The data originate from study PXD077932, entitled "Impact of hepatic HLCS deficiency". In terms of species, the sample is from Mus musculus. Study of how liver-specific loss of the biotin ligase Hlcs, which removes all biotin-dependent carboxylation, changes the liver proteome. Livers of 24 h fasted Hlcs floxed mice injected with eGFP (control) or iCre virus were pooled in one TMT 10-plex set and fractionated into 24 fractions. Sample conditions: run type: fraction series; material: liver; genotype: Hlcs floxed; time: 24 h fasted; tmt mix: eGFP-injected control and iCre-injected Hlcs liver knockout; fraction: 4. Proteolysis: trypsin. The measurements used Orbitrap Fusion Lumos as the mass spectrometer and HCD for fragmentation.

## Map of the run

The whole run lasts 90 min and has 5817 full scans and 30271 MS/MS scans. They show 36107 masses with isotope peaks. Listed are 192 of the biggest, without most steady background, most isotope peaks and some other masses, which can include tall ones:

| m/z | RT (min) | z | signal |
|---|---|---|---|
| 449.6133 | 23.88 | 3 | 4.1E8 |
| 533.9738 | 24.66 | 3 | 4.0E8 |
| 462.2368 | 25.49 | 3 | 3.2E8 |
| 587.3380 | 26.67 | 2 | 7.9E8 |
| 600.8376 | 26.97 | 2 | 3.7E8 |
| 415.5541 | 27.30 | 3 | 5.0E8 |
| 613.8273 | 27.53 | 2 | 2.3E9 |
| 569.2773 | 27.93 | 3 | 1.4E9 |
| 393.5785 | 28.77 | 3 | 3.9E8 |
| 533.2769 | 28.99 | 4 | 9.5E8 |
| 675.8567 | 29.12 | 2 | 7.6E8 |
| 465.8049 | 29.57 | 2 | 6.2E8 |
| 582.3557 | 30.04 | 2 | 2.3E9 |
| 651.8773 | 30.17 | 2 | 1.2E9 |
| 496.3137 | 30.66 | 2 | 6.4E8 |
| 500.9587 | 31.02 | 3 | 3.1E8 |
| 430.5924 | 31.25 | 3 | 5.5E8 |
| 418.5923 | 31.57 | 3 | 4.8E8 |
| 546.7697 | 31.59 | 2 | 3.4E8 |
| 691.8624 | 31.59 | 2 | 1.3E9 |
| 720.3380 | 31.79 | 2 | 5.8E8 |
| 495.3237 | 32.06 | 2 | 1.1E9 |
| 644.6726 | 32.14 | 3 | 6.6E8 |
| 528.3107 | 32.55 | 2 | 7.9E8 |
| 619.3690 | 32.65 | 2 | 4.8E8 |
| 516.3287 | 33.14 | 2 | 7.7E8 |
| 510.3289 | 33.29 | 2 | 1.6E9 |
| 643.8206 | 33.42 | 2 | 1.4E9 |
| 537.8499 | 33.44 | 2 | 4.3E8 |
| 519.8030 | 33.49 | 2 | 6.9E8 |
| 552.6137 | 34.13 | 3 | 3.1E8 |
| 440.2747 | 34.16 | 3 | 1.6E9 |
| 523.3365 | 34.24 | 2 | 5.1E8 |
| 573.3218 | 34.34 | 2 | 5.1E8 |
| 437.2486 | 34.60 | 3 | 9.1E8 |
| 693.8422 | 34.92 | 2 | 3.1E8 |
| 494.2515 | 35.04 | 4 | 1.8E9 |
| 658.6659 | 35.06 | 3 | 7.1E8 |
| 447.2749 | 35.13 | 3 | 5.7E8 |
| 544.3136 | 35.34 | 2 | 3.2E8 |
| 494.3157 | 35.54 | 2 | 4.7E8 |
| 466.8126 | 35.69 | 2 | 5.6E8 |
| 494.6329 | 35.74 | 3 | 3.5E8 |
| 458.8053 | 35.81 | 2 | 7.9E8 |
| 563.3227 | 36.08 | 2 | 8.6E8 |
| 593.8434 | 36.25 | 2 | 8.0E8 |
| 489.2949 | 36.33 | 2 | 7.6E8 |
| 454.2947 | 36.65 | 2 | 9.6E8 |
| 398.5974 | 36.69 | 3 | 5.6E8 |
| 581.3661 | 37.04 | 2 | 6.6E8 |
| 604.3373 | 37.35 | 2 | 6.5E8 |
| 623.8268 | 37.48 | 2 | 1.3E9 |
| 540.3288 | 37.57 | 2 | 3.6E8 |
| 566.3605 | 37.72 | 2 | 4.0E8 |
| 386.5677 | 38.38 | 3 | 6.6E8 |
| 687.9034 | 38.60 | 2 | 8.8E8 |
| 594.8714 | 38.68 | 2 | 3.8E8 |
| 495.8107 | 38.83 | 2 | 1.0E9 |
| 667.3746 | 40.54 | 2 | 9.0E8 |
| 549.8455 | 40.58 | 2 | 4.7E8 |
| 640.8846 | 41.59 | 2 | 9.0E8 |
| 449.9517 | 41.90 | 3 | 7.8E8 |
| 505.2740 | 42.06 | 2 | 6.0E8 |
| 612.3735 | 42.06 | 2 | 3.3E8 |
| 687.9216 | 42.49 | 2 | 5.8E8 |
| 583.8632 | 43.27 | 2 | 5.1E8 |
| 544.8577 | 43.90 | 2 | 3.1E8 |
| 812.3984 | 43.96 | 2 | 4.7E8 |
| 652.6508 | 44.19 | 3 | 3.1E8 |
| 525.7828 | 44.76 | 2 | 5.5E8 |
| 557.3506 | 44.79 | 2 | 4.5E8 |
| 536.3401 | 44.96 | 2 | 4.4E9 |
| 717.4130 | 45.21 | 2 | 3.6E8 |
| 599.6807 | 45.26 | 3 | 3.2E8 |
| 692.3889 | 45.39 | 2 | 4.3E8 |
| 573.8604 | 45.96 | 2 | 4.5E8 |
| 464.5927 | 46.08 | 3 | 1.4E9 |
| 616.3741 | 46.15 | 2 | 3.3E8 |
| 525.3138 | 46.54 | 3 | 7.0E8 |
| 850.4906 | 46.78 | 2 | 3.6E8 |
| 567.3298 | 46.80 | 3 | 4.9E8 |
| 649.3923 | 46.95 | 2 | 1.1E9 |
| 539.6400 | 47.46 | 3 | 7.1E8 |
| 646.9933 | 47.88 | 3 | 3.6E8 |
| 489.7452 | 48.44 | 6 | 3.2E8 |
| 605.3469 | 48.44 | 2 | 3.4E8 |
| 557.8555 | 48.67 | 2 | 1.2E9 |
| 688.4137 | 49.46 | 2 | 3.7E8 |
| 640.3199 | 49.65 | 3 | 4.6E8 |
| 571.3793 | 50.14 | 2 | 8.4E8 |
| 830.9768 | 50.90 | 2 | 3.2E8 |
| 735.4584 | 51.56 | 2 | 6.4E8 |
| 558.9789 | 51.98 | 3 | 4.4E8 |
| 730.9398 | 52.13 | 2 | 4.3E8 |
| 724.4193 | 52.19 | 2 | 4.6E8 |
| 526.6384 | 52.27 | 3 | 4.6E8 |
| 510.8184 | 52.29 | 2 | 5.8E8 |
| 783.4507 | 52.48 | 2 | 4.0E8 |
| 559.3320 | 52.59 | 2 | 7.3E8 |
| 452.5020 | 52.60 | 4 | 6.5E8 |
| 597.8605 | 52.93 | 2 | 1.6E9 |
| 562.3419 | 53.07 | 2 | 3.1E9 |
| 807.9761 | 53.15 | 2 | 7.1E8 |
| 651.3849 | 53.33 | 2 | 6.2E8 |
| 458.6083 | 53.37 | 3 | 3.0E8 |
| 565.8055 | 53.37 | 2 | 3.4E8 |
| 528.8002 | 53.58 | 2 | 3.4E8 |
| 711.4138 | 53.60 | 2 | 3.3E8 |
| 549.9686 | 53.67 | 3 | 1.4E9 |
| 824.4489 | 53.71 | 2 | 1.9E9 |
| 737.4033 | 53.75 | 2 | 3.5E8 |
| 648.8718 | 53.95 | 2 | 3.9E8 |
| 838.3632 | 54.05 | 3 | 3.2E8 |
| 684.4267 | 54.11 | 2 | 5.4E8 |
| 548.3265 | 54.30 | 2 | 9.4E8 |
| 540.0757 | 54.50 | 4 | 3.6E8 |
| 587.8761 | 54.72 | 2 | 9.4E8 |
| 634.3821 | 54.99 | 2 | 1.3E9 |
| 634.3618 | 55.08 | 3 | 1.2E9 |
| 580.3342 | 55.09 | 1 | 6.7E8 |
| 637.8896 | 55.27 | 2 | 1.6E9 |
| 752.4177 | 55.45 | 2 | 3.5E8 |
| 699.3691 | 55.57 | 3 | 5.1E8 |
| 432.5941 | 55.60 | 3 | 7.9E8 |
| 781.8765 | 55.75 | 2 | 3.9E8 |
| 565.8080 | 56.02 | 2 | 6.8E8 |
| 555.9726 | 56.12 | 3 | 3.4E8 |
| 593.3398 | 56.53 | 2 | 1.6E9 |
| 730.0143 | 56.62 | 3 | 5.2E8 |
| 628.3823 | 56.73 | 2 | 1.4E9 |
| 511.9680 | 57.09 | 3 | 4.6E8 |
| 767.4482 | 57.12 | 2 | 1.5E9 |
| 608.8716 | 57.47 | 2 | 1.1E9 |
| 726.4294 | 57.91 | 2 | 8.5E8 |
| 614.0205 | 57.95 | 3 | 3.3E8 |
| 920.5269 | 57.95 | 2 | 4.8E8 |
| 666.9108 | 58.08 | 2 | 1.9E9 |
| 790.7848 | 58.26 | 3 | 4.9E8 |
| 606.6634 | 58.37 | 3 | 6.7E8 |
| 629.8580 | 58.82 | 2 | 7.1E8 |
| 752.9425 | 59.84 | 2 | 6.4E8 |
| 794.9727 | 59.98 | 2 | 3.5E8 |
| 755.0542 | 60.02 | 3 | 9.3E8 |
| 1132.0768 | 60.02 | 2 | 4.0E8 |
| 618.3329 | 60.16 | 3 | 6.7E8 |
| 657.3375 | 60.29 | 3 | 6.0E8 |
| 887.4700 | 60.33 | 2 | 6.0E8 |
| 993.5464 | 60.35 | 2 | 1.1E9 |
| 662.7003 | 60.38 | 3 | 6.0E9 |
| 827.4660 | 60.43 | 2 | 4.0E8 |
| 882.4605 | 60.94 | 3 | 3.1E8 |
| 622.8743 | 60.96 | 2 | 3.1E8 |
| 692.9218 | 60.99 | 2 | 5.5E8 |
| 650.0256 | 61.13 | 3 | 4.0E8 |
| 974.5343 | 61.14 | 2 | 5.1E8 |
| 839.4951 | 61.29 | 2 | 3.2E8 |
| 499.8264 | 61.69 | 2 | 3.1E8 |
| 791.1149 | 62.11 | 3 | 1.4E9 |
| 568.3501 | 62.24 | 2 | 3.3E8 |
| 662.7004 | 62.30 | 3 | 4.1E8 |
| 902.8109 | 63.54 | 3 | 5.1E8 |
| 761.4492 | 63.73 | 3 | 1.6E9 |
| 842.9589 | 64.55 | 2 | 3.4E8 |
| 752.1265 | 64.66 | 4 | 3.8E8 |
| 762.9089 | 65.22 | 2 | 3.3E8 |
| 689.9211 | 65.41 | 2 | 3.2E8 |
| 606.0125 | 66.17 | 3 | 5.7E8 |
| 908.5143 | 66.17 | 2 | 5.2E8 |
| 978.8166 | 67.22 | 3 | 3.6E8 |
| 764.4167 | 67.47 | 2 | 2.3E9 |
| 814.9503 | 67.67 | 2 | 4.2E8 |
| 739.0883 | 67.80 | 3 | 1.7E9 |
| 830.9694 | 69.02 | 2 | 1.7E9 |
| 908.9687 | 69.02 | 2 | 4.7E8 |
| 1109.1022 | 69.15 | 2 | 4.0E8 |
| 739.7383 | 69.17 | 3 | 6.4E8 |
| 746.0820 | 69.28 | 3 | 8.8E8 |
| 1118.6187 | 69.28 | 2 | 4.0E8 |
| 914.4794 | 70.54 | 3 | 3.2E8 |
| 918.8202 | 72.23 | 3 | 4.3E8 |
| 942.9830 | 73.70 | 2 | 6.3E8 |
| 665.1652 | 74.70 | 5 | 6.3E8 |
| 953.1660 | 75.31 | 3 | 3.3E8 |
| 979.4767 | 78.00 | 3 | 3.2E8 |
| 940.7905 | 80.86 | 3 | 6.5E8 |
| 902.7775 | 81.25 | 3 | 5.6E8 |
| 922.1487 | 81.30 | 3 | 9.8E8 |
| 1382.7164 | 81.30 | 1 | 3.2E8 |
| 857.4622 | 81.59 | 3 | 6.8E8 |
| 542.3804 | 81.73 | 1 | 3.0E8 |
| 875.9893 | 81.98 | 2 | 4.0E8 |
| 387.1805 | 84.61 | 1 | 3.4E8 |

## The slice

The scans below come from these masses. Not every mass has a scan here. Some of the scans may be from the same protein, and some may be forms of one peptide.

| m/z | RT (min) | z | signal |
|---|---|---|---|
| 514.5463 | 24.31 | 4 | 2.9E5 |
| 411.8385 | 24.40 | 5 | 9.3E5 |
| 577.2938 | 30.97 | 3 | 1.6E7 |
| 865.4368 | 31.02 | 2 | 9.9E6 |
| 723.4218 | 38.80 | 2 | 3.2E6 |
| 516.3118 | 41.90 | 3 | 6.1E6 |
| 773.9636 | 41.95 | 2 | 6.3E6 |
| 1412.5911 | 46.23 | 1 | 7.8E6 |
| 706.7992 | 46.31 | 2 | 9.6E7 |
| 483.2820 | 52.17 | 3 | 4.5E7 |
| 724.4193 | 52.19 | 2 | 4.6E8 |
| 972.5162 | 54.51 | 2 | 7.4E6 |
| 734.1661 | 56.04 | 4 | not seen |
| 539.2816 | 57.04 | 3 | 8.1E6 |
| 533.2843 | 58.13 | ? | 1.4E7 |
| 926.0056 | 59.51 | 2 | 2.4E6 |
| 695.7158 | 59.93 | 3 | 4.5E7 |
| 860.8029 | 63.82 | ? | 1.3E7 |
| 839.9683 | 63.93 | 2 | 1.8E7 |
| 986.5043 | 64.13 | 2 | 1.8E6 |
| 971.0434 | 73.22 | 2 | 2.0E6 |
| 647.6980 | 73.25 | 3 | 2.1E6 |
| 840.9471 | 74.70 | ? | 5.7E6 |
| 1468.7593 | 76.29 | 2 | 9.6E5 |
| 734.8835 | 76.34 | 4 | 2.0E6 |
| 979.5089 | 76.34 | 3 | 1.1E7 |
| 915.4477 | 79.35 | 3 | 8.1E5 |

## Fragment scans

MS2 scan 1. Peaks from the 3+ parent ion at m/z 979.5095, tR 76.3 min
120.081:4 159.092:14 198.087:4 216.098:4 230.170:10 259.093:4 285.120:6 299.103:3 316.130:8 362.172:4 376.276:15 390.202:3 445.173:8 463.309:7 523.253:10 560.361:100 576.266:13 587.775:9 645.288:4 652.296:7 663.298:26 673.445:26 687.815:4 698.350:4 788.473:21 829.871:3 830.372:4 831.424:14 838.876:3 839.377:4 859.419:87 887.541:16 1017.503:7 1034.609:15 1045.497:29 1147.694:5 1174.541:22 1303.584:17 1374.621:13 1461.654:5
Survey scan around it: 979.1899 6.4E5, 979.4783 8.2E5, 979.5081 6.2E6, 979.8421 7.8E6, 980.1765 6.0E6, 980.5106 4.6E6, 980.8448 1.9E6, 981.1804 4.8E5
Top hit: (+229.16)-C(+57.02)GESPVWEEASQSLLFVDIPSK(+229.16) [99%]
Peaks accounted for: y1 at 376.276, y2 at 463.309, y3 at 560.361, y4 at 673.445, y5 at 788.473, y6 at 887.541, y7 at 1034.609, y8 at 1147.694, b1 at 390.202, b3 at 576.266, b4 at 663.298, b6 at 859.419, b7 at 1045.497, b8 at 1174.541, b9 at 1303.584, b10 at 1374.621, b11 at 1461.654, b4-H2O at 645.288, a6 at 831.424, a7 at 1017.503, int(SQ-H2O) at 198.087, int(SQ) at 216.098, int(EE) at 259.093, int(WE) at 316.130, int(FVD) at 362.172, int(WEE) at 445.173, Imm-F at 120.081, Imm-W at 159.092, intact tag at 230.170

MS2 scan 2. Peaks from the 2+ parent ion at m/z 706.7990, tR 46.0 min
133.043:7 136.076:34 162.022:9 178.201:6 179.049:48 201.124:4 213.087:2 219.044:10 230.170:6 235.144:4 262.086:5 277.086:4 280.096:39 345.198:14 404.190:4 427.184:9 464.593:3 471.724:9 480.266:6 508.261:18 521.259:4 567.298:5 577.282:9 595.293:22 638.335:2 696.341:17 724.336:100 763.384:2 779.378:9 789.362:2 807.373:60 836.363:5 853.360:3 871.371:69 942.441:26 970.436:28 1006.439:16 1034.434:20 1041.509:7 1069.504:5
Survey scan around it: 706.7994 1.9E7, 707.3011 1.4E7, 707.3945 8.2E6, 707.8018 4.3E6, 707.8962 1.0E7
Top hit: (+229.16)-DYSEM(+15.99)YVTC(+57.02) [99%]
Peaks accounted for: y1 at 179.049, y2 at 280.096, b1 at 345.198, b2 at 508.261, b3 at 595.293, b4 at 724.336, b5 at 871.371, b6 at 1034.434, y2-H2O at 262.086, b3-H2O at 577.282, b5-CH4SO at 807.373, b5-H2O at 853.360, b6-CH4SO at 970.436, b7-CH4SO at 1069.504, a2 at 480.266, a3 at 567.298, a4 at 696.341, a6 at 1006.439, int(VT) at 201.124, int(EM(+15.99)) at 277.086, Imm-C(cam) at 133.043, Imm-Y at 136.076, intact tag at 230.170

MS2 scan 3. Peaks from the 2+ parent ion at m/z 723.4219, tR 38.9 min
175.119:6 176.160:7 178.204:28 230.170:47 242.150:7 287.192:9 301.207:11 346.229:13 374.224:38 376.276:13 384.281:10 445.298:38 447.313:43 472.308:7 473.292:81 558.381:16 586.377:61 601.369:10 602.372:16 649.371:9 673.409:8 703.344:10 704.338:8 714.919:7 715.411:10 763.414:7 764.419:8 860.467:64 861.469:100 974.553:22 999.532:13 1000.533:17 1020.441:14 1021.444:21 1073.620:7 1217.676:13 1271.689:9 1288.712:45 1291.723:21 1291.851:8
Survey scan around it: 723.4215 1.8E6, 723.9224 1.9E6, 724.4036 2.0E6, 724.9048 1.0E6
Top hit: (+229.16)-AATLPNTGDK(+229.16) [99%]
Peaks accounted for: y1 at 376.276, y4 at 649.371, y5 at 763.414, y6 at 860.467, b1 at 301.207, b3 at 473.292, b4 at 586.377, a3 at 445.298, a4 at 558.381, intact tag at 230.170

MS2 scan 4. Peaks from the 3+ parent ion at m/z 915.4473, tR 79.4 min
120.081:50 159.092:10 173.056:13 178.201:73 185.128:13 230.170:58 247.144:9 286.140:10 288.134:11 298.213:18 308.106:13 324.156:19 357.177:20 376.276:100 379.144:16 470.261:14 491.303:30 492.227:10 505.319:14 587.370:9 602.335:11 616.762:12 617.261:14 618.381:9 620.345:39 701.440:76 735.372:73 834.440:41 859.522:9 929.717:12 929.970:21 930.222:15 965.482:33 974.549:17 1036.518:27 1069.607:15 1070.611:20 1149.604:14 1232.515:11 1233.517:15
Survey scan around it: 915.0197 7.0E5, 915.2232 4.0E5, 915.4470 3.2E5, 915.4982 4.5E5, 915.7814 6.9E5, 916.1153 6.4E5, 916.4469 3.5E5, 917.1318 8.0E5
Top hit: FC(+57.02)ALNWENQSVFVLAMVDEDK(+229.16) [99%]
Peaks accounted for: y1 at 376.276, y2 at 491.303, y3 at 620.345, y4 at 735.372, y5 at 834.440, y6 at 965.482, y7 at 1036.518, y8 at 1149.604, b2 at 308.106, b3 at 379.144, b4 at 492.227, y3-H2O at 602.335, b10-H2O at 1232.515, int(AL) at 185.128, int(VF) at 247.144, Imm-F at 120.081, Imm-W at 159.092, intact tag at 230.170, b10-H2O isotope at 1233.517

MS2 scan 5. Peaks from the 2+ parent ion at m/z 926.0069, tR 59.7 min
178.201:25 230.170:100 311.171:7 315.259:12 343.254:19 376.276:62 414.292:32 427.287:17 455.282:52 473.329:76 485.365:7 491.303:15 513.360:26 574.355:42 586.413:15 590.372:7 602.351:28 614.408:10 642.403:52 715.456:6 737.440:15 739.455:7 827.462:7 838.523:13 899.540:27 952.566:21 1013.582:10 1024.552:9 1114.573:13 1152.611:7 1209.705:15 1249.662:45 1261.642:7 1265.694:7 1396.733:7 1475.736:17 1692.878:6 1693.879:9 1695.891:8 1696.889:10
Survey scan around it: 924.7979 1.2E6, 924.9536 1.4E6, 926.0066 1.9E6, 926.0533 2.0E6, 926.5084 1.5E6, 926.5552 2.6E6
Top hit: (+229.16)-PQFPGASAEFVDK(+229.16) [99%]
Peaks accounted for: y1 at 376.276, y2 at 491.303, y3 at 590.372, y4 at 737.440, y7 at 1024.552, y9 at 1152.611, y10 at 1249.662, y11 at 1396.733, b2 at 455.282, b3 at 602.351, b6 at 827.462, b9 at 1114.573, b10 at 1261.642, b12 at 1475.736, a2 at 427.287, a3 at 574.355, intact tag at 230.170

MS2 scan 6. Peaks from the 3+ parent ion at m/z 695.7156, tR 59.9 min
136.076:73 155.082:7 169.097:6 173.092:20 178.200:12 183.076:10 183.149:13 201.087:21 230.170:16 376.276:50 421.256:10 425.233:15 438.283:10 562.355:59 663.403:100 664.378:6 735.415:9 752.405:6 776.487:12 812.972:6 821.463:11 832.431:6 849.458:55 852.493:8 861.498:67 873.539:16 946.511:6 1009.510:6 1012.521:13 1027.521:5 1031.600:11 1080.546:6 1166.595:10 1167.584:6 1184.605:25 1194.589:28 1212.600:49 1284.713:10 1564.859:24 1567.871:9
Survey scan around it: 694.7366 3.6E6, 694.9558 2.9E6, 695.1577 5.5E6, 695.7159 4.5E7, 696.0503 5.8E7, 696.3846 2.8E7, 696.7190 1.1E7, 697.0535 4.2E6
Top hit: EAYPALRPEANPLTWK(+229.16) [99%]
Peaks accounted for: y1 at 376.276, y2 at 562.355, y3 at 663.403, y4 at 776.487, y5 at 873.539, y9 at 1284.713, y12(2+) at 812.972, y13(2+) at 861.498, b2 at 201.087, b9 at 1027.521, b11 at 1212.600, y13-H2O(2+) at 852.493, b2-H2O at 183.076, b9-H2O at 1009.510, b10-H2O at 1080.546, b11-H2O at 1194.589, a2 at 173.092, a11 at 1184.605, int(PA) at 169.097, int(PALR) at 438.283, int(PALRPE) at 664.378, Imm-Y at 136.076, intact tag at 230.170

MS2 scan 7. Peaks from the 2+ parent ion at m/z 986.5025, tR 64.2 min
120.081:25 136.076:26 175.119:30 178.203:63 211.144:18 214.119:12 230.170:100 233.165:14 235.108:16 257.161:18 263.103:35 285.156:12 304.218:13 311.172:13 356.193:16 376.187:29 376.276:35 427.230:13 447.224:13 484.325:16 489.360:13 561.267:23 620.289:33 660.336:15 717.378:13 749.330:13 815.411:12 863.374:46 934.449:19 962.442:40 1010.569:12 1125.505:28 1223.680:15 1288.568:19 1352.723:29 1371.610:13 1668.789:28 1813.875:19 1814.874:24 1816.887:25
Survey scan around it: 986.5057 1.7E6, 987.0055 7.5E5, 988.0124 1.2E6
Top hit: (+229.16)-GW(+31.99)DENVYYTVPLVR [85%]
Peaks accounted for: y1 at 175.119, y4 at 484.325, y8 at 1010.569, y10 at 1223.680, y11 at 1352.723, b3 at 620.289, b4 at 749.330, b5 at 863.374, b6 at 962.442, b7 at 1125.505, b8 at 1288.568, y2-NH3 at 257.161, y13-NH3 at 1668.789, b9-H2O at 1371.610, a6 at 934.449, Imm-Y at 136.076, intact tag at 230.170

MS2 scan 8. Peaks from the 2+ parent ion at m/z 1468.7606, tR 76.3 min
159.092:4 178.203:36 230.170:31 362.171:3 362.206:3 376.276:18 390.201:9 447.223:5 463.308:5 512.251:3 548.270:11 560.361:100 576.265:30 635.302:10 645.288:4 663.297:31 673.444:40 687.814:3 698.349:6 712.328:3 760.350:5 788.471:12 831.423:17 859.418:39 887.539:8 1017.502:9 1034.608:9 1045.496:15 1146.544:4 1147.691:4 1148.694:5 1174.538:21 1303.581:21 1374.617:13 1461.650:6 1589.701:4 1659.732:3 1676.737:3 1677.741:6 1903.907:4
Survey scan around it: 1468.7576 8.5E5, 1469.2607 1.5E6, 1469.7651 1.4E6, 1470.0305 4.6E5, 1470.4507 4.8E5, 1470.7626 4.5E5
Same neutral mass as scan 1, at another charge and at about the same time. The peaks in common include scan 1's y1, y2, y3, y4, y5, y6, y7 and y8.
Top hit: (+229.16)-C(+57.02)GESPVWEEASQSLLFVDIPSK(+229.16) [99%]
Peaks accounted for: y1 at 376.276, y2 at 463.308, y3 at 560.361, y4 at 673.444, y5 at 788.471, y6 at 887.539, y7 at 1034.608, y8 at 1147.691, b1 at 390.201, b2 at 447.223, b3 at 576.265, b4 at 663.297, b5 at 760.350, b6 at 859.418, b7 at 1045.496, b8 at 1174.538, b9 at 1303.581, b10 at 1374.617, b11 at 1461.650, b12 at 1589.701, b13 at 1676.737, b4-H2O at 645.288, a1 at 362.206, a3 at 548.270, a4 at 635.302, a6 at 831.423, a7 at 1017.502, a8 at 1146.544, int(FVD) at 362.171, int(PVWE) at 512.251, int(PVWEEA) at 712.328, Imm-W at 159.092, intact tag at 230.170, y8 isotope at 1148.694, b13 isotope at 1677.741

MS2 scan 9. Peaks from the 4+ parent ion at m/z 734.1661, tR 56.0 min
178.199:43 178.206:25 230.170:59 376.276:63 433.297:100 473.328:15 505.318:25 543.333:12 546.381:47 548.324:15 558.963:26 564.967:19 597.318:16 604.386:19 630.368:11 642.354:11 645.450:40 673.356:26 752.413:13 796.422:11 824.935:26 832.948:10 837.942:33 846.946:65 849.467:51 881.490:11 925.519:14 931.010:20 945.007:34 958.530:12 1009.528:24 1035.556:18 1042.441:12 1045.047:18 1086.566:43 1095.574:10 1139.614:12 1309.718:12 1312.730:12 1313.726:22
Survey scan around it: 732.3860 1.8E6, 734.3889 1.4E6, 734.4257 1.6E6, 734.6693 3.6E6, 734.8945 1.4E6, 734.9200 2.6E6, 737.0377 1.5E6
Top hit: (+229.16)-ATVEHQENRPSLTPVEATVVLGK(+229.16) [99%]
Peaks accounted for: y1 at 376.276, y2 at 433.297, y3 at 546.381, y4 at 645.450, b4 at 630.368, b12(2+) at 796.422, b13(2+) at 846.946, b13(3+) at 564.967, b14(3+) at 597.318, b15(2+) at 945.007, b16(2+) at 1009.528, b16(3+) at 673.356, b17(2+) at 1045.047, b18(2+) at 1095.574, b13-H2O(2+) at 837.942, b18-H2O(2+) at 1086.566, a3 at 473.328, intact tag at 230.170

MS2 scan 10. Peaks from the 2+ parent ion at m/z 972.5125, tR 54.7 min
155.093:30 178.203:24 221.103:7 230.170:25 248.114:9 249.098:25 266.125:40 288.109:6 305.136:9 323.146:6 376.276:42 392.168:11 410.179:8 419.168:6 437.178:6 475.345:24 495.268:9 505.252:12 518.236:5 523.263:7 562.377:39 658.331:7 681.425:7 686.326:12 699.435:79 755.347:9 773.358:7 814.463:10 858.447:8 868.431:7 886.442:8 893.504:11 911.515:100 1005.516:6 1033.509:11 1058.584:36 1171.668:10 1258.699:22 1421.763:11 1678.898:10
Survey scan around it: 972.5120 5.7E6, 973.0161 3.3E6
Top hit: HQGSLYSLFPDHSVK(+229.16) [99%]
Peaks accounted for: y1 at 376.276, y2 at 475.345, y3 at 562.377, y4 at 699.435, y5 at 814.463, y6 at 911.515, y7 at 1058.584, y8 at 1171.668, y9 at 1258.699, y10 at 1421.763, y13 at 1678.898, b2 at 266.125, b3 at 323.146, b4 at 410.179, b5 at 523.263, b6 at 686.326, b7 at 773.358, b8 at 886.442, b9 at 1033.509, y4-H2O at 681.425, y6-H2O at 893.504, b2-H2O at 248.114, b2-NH3 at 249.098, b3-H2O at 305.136, b4-H2O at 392.168, b5-H2O at 505.252, b7-H2O at 755.347, b8-H2O at 868.431, a5 at 495.268, a6 at 658.331, a8 at 858.447, a9 at 1005.516, int(PDHS) at 437.178, intact tag at 230.170

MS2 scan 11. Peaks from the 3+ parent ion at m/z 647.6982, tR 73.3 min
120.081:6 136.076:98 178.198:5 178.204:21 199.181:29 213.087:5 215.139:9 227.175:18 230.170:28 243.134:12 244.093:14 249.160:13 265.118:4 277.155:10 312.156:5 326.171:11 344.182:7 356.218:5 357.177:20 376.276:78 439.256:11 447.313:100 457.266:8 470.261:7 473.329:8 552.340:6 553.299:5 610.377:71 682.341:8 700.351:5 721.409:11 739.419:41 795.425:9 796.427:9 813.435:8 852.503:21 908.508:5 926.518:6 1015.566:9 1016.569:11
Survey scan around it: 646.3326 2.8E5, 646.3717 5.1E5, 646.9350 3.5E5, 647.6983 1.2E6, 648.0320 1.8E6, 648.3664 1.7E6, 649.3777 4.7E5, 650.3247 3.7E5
Top hit: LLETIDQLYLEYAK(+229.16) [99%]
Peaks accounted for: y1 at 376.276, y2 at 447.313, y3 at 610.377, y4 at 739.419, y5 at 852.503, y6 at 1015.566, b2 at 227.175, b3 at 356.218, b4 at 457.266, b7 at 813.435, b8 at 926.518, y4-H2O at 721.409, b4-H2O at 439.256, b5-H2O at 552.340, b7-H2O at 795.425, b8-H2O at 908.508, a2 at 199.181, int(TI) at 215.139, int(LE) at 243.134, int(DQ) at 244.093, int(LY-CO) at 249.160, int(LY) at 277.155, int(LET-H2O) at 326.171, int(LET) at 344.182, int(IDQ) at 357.177, int(IDQL) at 470.261, Imm-Y at 136.076, intact tag at 230.170, b7-H2O isotope at 796.427, y6 isotope at 1016.569

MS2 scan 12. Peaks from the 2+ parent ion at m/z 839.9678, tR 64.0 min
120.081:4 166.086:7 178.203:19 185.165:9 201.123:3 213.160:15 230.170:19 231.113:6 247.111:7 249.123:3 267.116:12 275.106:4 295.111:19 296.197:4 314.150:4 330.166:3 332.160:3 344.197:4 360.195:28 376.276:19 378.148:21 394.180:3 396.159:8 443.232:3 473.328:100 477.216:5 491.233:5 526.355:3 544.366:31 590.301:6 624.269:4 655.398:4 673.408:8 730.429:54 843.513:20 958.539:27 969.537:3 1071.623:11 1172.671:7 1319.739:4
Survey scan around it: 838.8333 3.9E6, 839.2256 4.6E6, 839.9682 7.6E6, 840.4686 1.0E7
Top hit: IVM(+15.99)FTIDIGEAPK(+229.16) [99%]
Peaks accounted for: y1 at 376.276, y2 at 473.328, y3 at 544.366, y4 at 673.408, y5 at 730.429, y6 at 843.513, y7 at 958.539, y8 at 1071.623, y9 at 1172.671, y10 at 1319.739, b2 at 213.160, b3 at 360.195, y3-H2O at 526.355, y4-H2O at 655.398, b3-CH4SO at 296.197, b5-H2O at 590.301, a2 at 185.165, int(FT-H2O) at 231.113, int(VM(+15.99)) at 247.111, int(FT) at 249.123, int(M(+15.99)F-CO) at 267.116, int(M(+15.99)F) at 295.111, int(TID) at 330.166, int(M(+15.99)FT-H2O) at 378.148, int(VM(+15.99)F) at 394.180, int(M(+15.99)FT) at 396.159, Imm-F at 120.081, intact tag at 230.170

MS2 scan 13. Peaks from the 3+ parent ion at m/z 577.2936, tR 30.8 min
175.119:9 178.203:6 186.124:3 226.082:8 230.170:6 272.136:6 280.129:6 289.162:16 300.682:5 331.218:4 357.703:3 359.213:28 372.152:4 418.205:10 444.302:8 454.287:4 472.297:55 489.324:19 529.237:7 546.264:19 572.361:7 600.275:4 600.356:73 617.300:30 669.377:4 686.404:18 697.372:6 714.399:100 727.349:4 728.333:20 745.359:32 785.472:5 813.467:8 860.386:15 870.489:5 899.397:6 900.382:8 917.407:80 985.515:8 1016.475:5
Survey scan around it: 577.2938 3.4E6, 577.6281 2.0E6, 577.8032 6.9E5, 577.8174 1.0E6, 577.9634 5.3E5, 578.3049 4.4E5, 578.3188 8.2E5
Top hit: (+229.16)-EIQNVGDQAQENR [99%]
Peaks accounted for: y1 at 175.119, y2 at 289.162, y3 at 418.205, y4 at 546.264, y5 at 617.300, y6 at 745.359, y7 at 860.386, y8 at 917.407, y9 at 1016.475, b1 at 359.213, b2 at 472.297, b3 at 600.356, b4 at 714.399, b5 at 813.467, b6 at 870.489, b7 at 985.515, y2-NH3 at 272.136, y4-NH3 at 529.237, y5-NH3 at 600.275, y6-H2O at 727.349, y6-NH3 at 728.333, y8-H2O at 899.397, y8-NH3 at 900.382, b2-H2O at 454.287, b4-NH3 at 697.372, a1 at 331.218, a2 at 444.302, a3 at 572.361, a4 at 686.404, a5 at 785.472, int(QEN) at 372.152, intact tag at 230.170

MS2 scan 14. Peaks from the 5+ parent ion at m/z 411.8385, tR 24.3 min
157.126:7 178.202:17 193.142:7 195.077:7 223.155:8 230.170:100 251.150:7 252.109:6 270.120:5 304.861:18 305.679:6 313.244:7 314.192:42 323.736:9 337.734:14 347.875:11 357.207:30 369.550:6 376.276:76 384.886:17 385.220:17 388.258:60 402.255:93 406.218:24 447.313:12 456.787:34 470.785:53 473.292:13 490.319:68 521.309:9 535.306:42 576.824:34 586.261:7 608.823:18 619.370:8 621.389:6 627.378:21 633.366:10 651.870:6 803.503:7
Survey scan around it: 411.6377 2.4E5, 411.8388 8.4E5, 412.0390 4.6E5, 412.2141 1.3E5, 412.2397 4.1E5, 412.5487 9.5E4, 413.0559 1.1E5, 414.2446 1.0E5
Top hit: (+229.16)-K(+229.16)SEHEM(+15.99)LVHNK(+229.16) [99%]
Peaks accounted for: y1 at 376.276, y2 at 490.319, y3 at 627.378, y3(2+) at 314.192, b2(2+) at 337.734, b3 at 803.503, b3(2+) at 402.255, b4(2+) at 470.785, b5(2+) at 535.306, b5(3+) at 357.207, b6(2+) at 608.823, b6(3+) at 406.218, y2-NH3 at 473.292, y3-NH3(2+) at 305.679, int(HN) at 252.109, intact tag at 230.170

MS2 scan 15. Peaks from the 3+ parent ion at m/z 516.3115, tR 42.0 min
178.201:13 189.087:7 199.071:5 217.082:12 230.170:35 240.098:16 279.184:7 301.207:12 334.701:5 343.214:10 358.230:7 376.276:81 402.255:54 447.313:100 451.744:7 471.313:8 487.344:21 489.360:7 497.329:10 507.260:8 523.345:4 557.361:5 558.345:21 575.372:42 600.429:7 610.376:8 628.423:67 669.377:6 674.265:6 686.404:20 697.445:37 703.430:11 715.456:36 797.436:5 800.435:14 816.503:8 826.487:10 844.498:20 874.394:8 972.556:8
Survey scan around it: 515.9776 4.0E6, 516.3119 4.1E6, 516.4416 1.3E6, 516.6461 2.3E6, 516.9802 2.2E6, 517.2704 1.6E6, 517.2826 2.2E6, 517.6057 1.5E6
Top hit: (+229.16)-ATIISEQQAK(+229.16) [99%]
Peaks accounted for: y1 at 376.276, y2 at 447.313, y3 at 575.372, y4 at 703.430, b1 at 301.207, b2 at 402.255, b4 at 628.423, b5 at 715.456, b6 at 844.498, b7 at 972.556, y3-H2O at 557.361, y3-NH3 at 558.345, y4-NH3 at 686.404, y6-NH3(2+) at 451.744, b3-H2O at 497.329, b5-H2O at 697.445, b6-H2O at 826.487, a3 at 487.344, a4 at 600.429, a6 at 816.503, int(SE-CO) at 189.087, int(SE-H2O) at 199.071, int(SE) at 217.082, intact tag at 230.170

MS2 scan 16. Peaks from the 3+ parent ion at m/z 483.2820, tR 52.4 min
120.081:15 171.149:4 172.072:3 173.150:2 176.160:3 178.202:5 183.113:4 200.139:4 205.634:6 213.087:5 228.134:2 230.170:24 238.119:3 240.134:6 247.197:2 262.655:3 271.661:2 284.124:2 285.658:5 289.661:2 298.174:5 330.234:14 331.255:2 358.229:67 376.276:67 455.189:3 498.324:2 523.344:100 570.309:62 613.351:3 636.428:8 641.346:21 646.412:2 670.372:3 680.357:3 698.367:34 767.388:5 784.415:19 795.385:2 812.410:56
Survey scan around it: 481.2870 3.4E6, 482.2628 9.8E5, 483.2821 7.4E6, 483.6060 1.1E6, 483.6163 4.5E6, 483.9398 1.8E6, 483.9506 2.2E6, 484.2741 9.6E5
Top hit: (+229.16)-QPDAGNIFK(+229.16) [99%]
Peaks accounted for: y1 at 376.276, y2 at 523.344, y3 at 636.428, b1 at 358.229, b3 at 570.309, b4 at 641.346, b5 at 698.367, b6 at 812.410, b5-H2O at 680.357, b6-NH3 at 795.385, a1 at 330.234, a4 at 613.351, a5 at 670.372, a6 at 784.415, int(GN) at 172.072, int(NI-CO) at 200.139, int(PD) at 213.087, int(NI) at 228.134, int(PDA) at 284.124, int(PDAGN) at 455.189, Imm-F at 120.081, intact tag at 230.170

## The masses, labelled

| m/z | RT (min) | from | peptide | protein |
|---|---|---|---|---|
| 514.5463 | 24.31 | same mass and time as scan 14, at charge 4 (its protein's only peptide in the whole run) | (+229.16)-K(+229.16)SEHEM(+15.99)LVHNK(+229.16) | Dtx3l (rests on one peptide) |
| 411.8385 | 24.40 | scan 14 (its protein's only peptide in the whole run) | (+229.16)-K(+229.16)SEHEM(+15.99)LVHNK(+229.16) | Dtx3l (rests on one peptide) |
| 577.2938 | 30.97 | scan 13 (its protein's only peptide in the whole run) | (+229.16)-EIQNVGDQAQENR | Pigr (rests on one peptide) |
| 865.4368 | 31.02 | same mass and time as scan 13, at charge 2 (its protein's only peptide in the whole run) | (+229.16)-EIQNVGDQAQENR | Pigr (rests on one peptide) |
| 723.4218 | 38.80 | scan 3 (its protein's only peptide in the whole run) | (+229.16)-AATLPNTGDK(+229.16) | Nosip (rests on one peptide) |
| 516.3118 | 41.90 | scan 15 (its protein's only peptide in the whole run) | (+229.16)-ATIISEQQAK(+229.16) | Stat5b (or a close relative) (rests on one peptide) |
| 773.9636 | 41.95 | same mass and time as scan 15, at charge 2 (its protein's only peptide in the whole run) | (+229.16)-ATIISEQQAK(+229.16) | Stat5b (or a close relative) (rests on one peptide) |
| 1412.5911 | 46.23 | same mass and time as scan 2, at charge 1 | (+229.16)-DYSEM(+15.99)YVTC(+57.02) | Rgn |
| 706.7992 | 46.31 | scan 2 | (+229.16)-DYSEM(+15.99)YVTC(+57.02) | Rgn |
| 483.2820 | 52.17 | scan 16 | (+229.16)-QPDAGNIFK(+229.16) | Rgn |
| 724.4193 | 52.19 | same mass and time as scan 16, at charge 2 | (+229.16)-QPDAGNIFK(+229.16) | Rgn |
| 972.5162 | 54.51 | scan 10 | HQGSLYSLFPDHSVK(+229.16) | Rgn |
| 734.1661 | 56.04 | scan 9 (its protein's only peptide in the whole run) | (+229.16)-ATVEHQENRPSLTPVEATVVLGK(+229.16) | Pdk4 (rests on one peptide) |
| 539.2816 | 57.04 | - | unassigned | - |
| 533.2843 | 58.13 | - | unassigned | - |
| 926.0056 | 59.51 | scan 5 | (+229.16)-PQFPGASAEFVDK(+229.16) | Bckdha |
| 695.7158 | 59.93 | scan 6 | EAYPALRPEANPLTWK(+229.16) | Aass |
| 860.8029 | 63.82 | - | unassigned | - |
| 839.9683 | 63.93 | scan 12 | IVM(+15.99)FTIDIGEAPK(+229.16) | Tmed2 |
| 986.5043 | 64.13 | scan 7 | (+229.16)-GW(+31.99)DENVYYTVPLVR | Nipsnap1 |
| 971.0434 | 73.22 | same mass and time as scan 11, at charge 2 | LLETIDQLYLEYAK(+229.16) | Actn1 |
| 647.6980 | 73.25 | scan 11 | LLETIDQLYLEYAK(+229.16) | Actn1 |
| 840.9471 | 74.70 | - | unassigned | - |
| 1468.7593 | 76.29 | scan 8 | (+229.16)-C(+57.02)GESPVWEEASQSLLFVDIPSK(+229.16) | Rgn |
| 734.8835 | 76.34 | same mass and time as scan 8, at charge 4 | (+229.16)-C(+57.02)GESPVWEEASQSLLFVDIPSK(+229.16) | Rgn |
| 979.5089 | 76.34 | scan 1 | (+229.16)-C(+57.02)GESPVWEEASQSLLFVDIPSK(+229.16) | Rgn |
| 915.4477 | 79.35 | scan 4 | FC(+57.02)ALNWENQSVFVLAMVDEDK(+229.16) | Rgn |

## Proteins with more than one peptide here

- Scans 1, 2, 4, 8, 10 and 16: 5 peptides of Regucalcin (Rgn, Q64374). These scans cover residues 16-37, 77-97, 130-144, 254-262 and 275-283 of its 299 residues.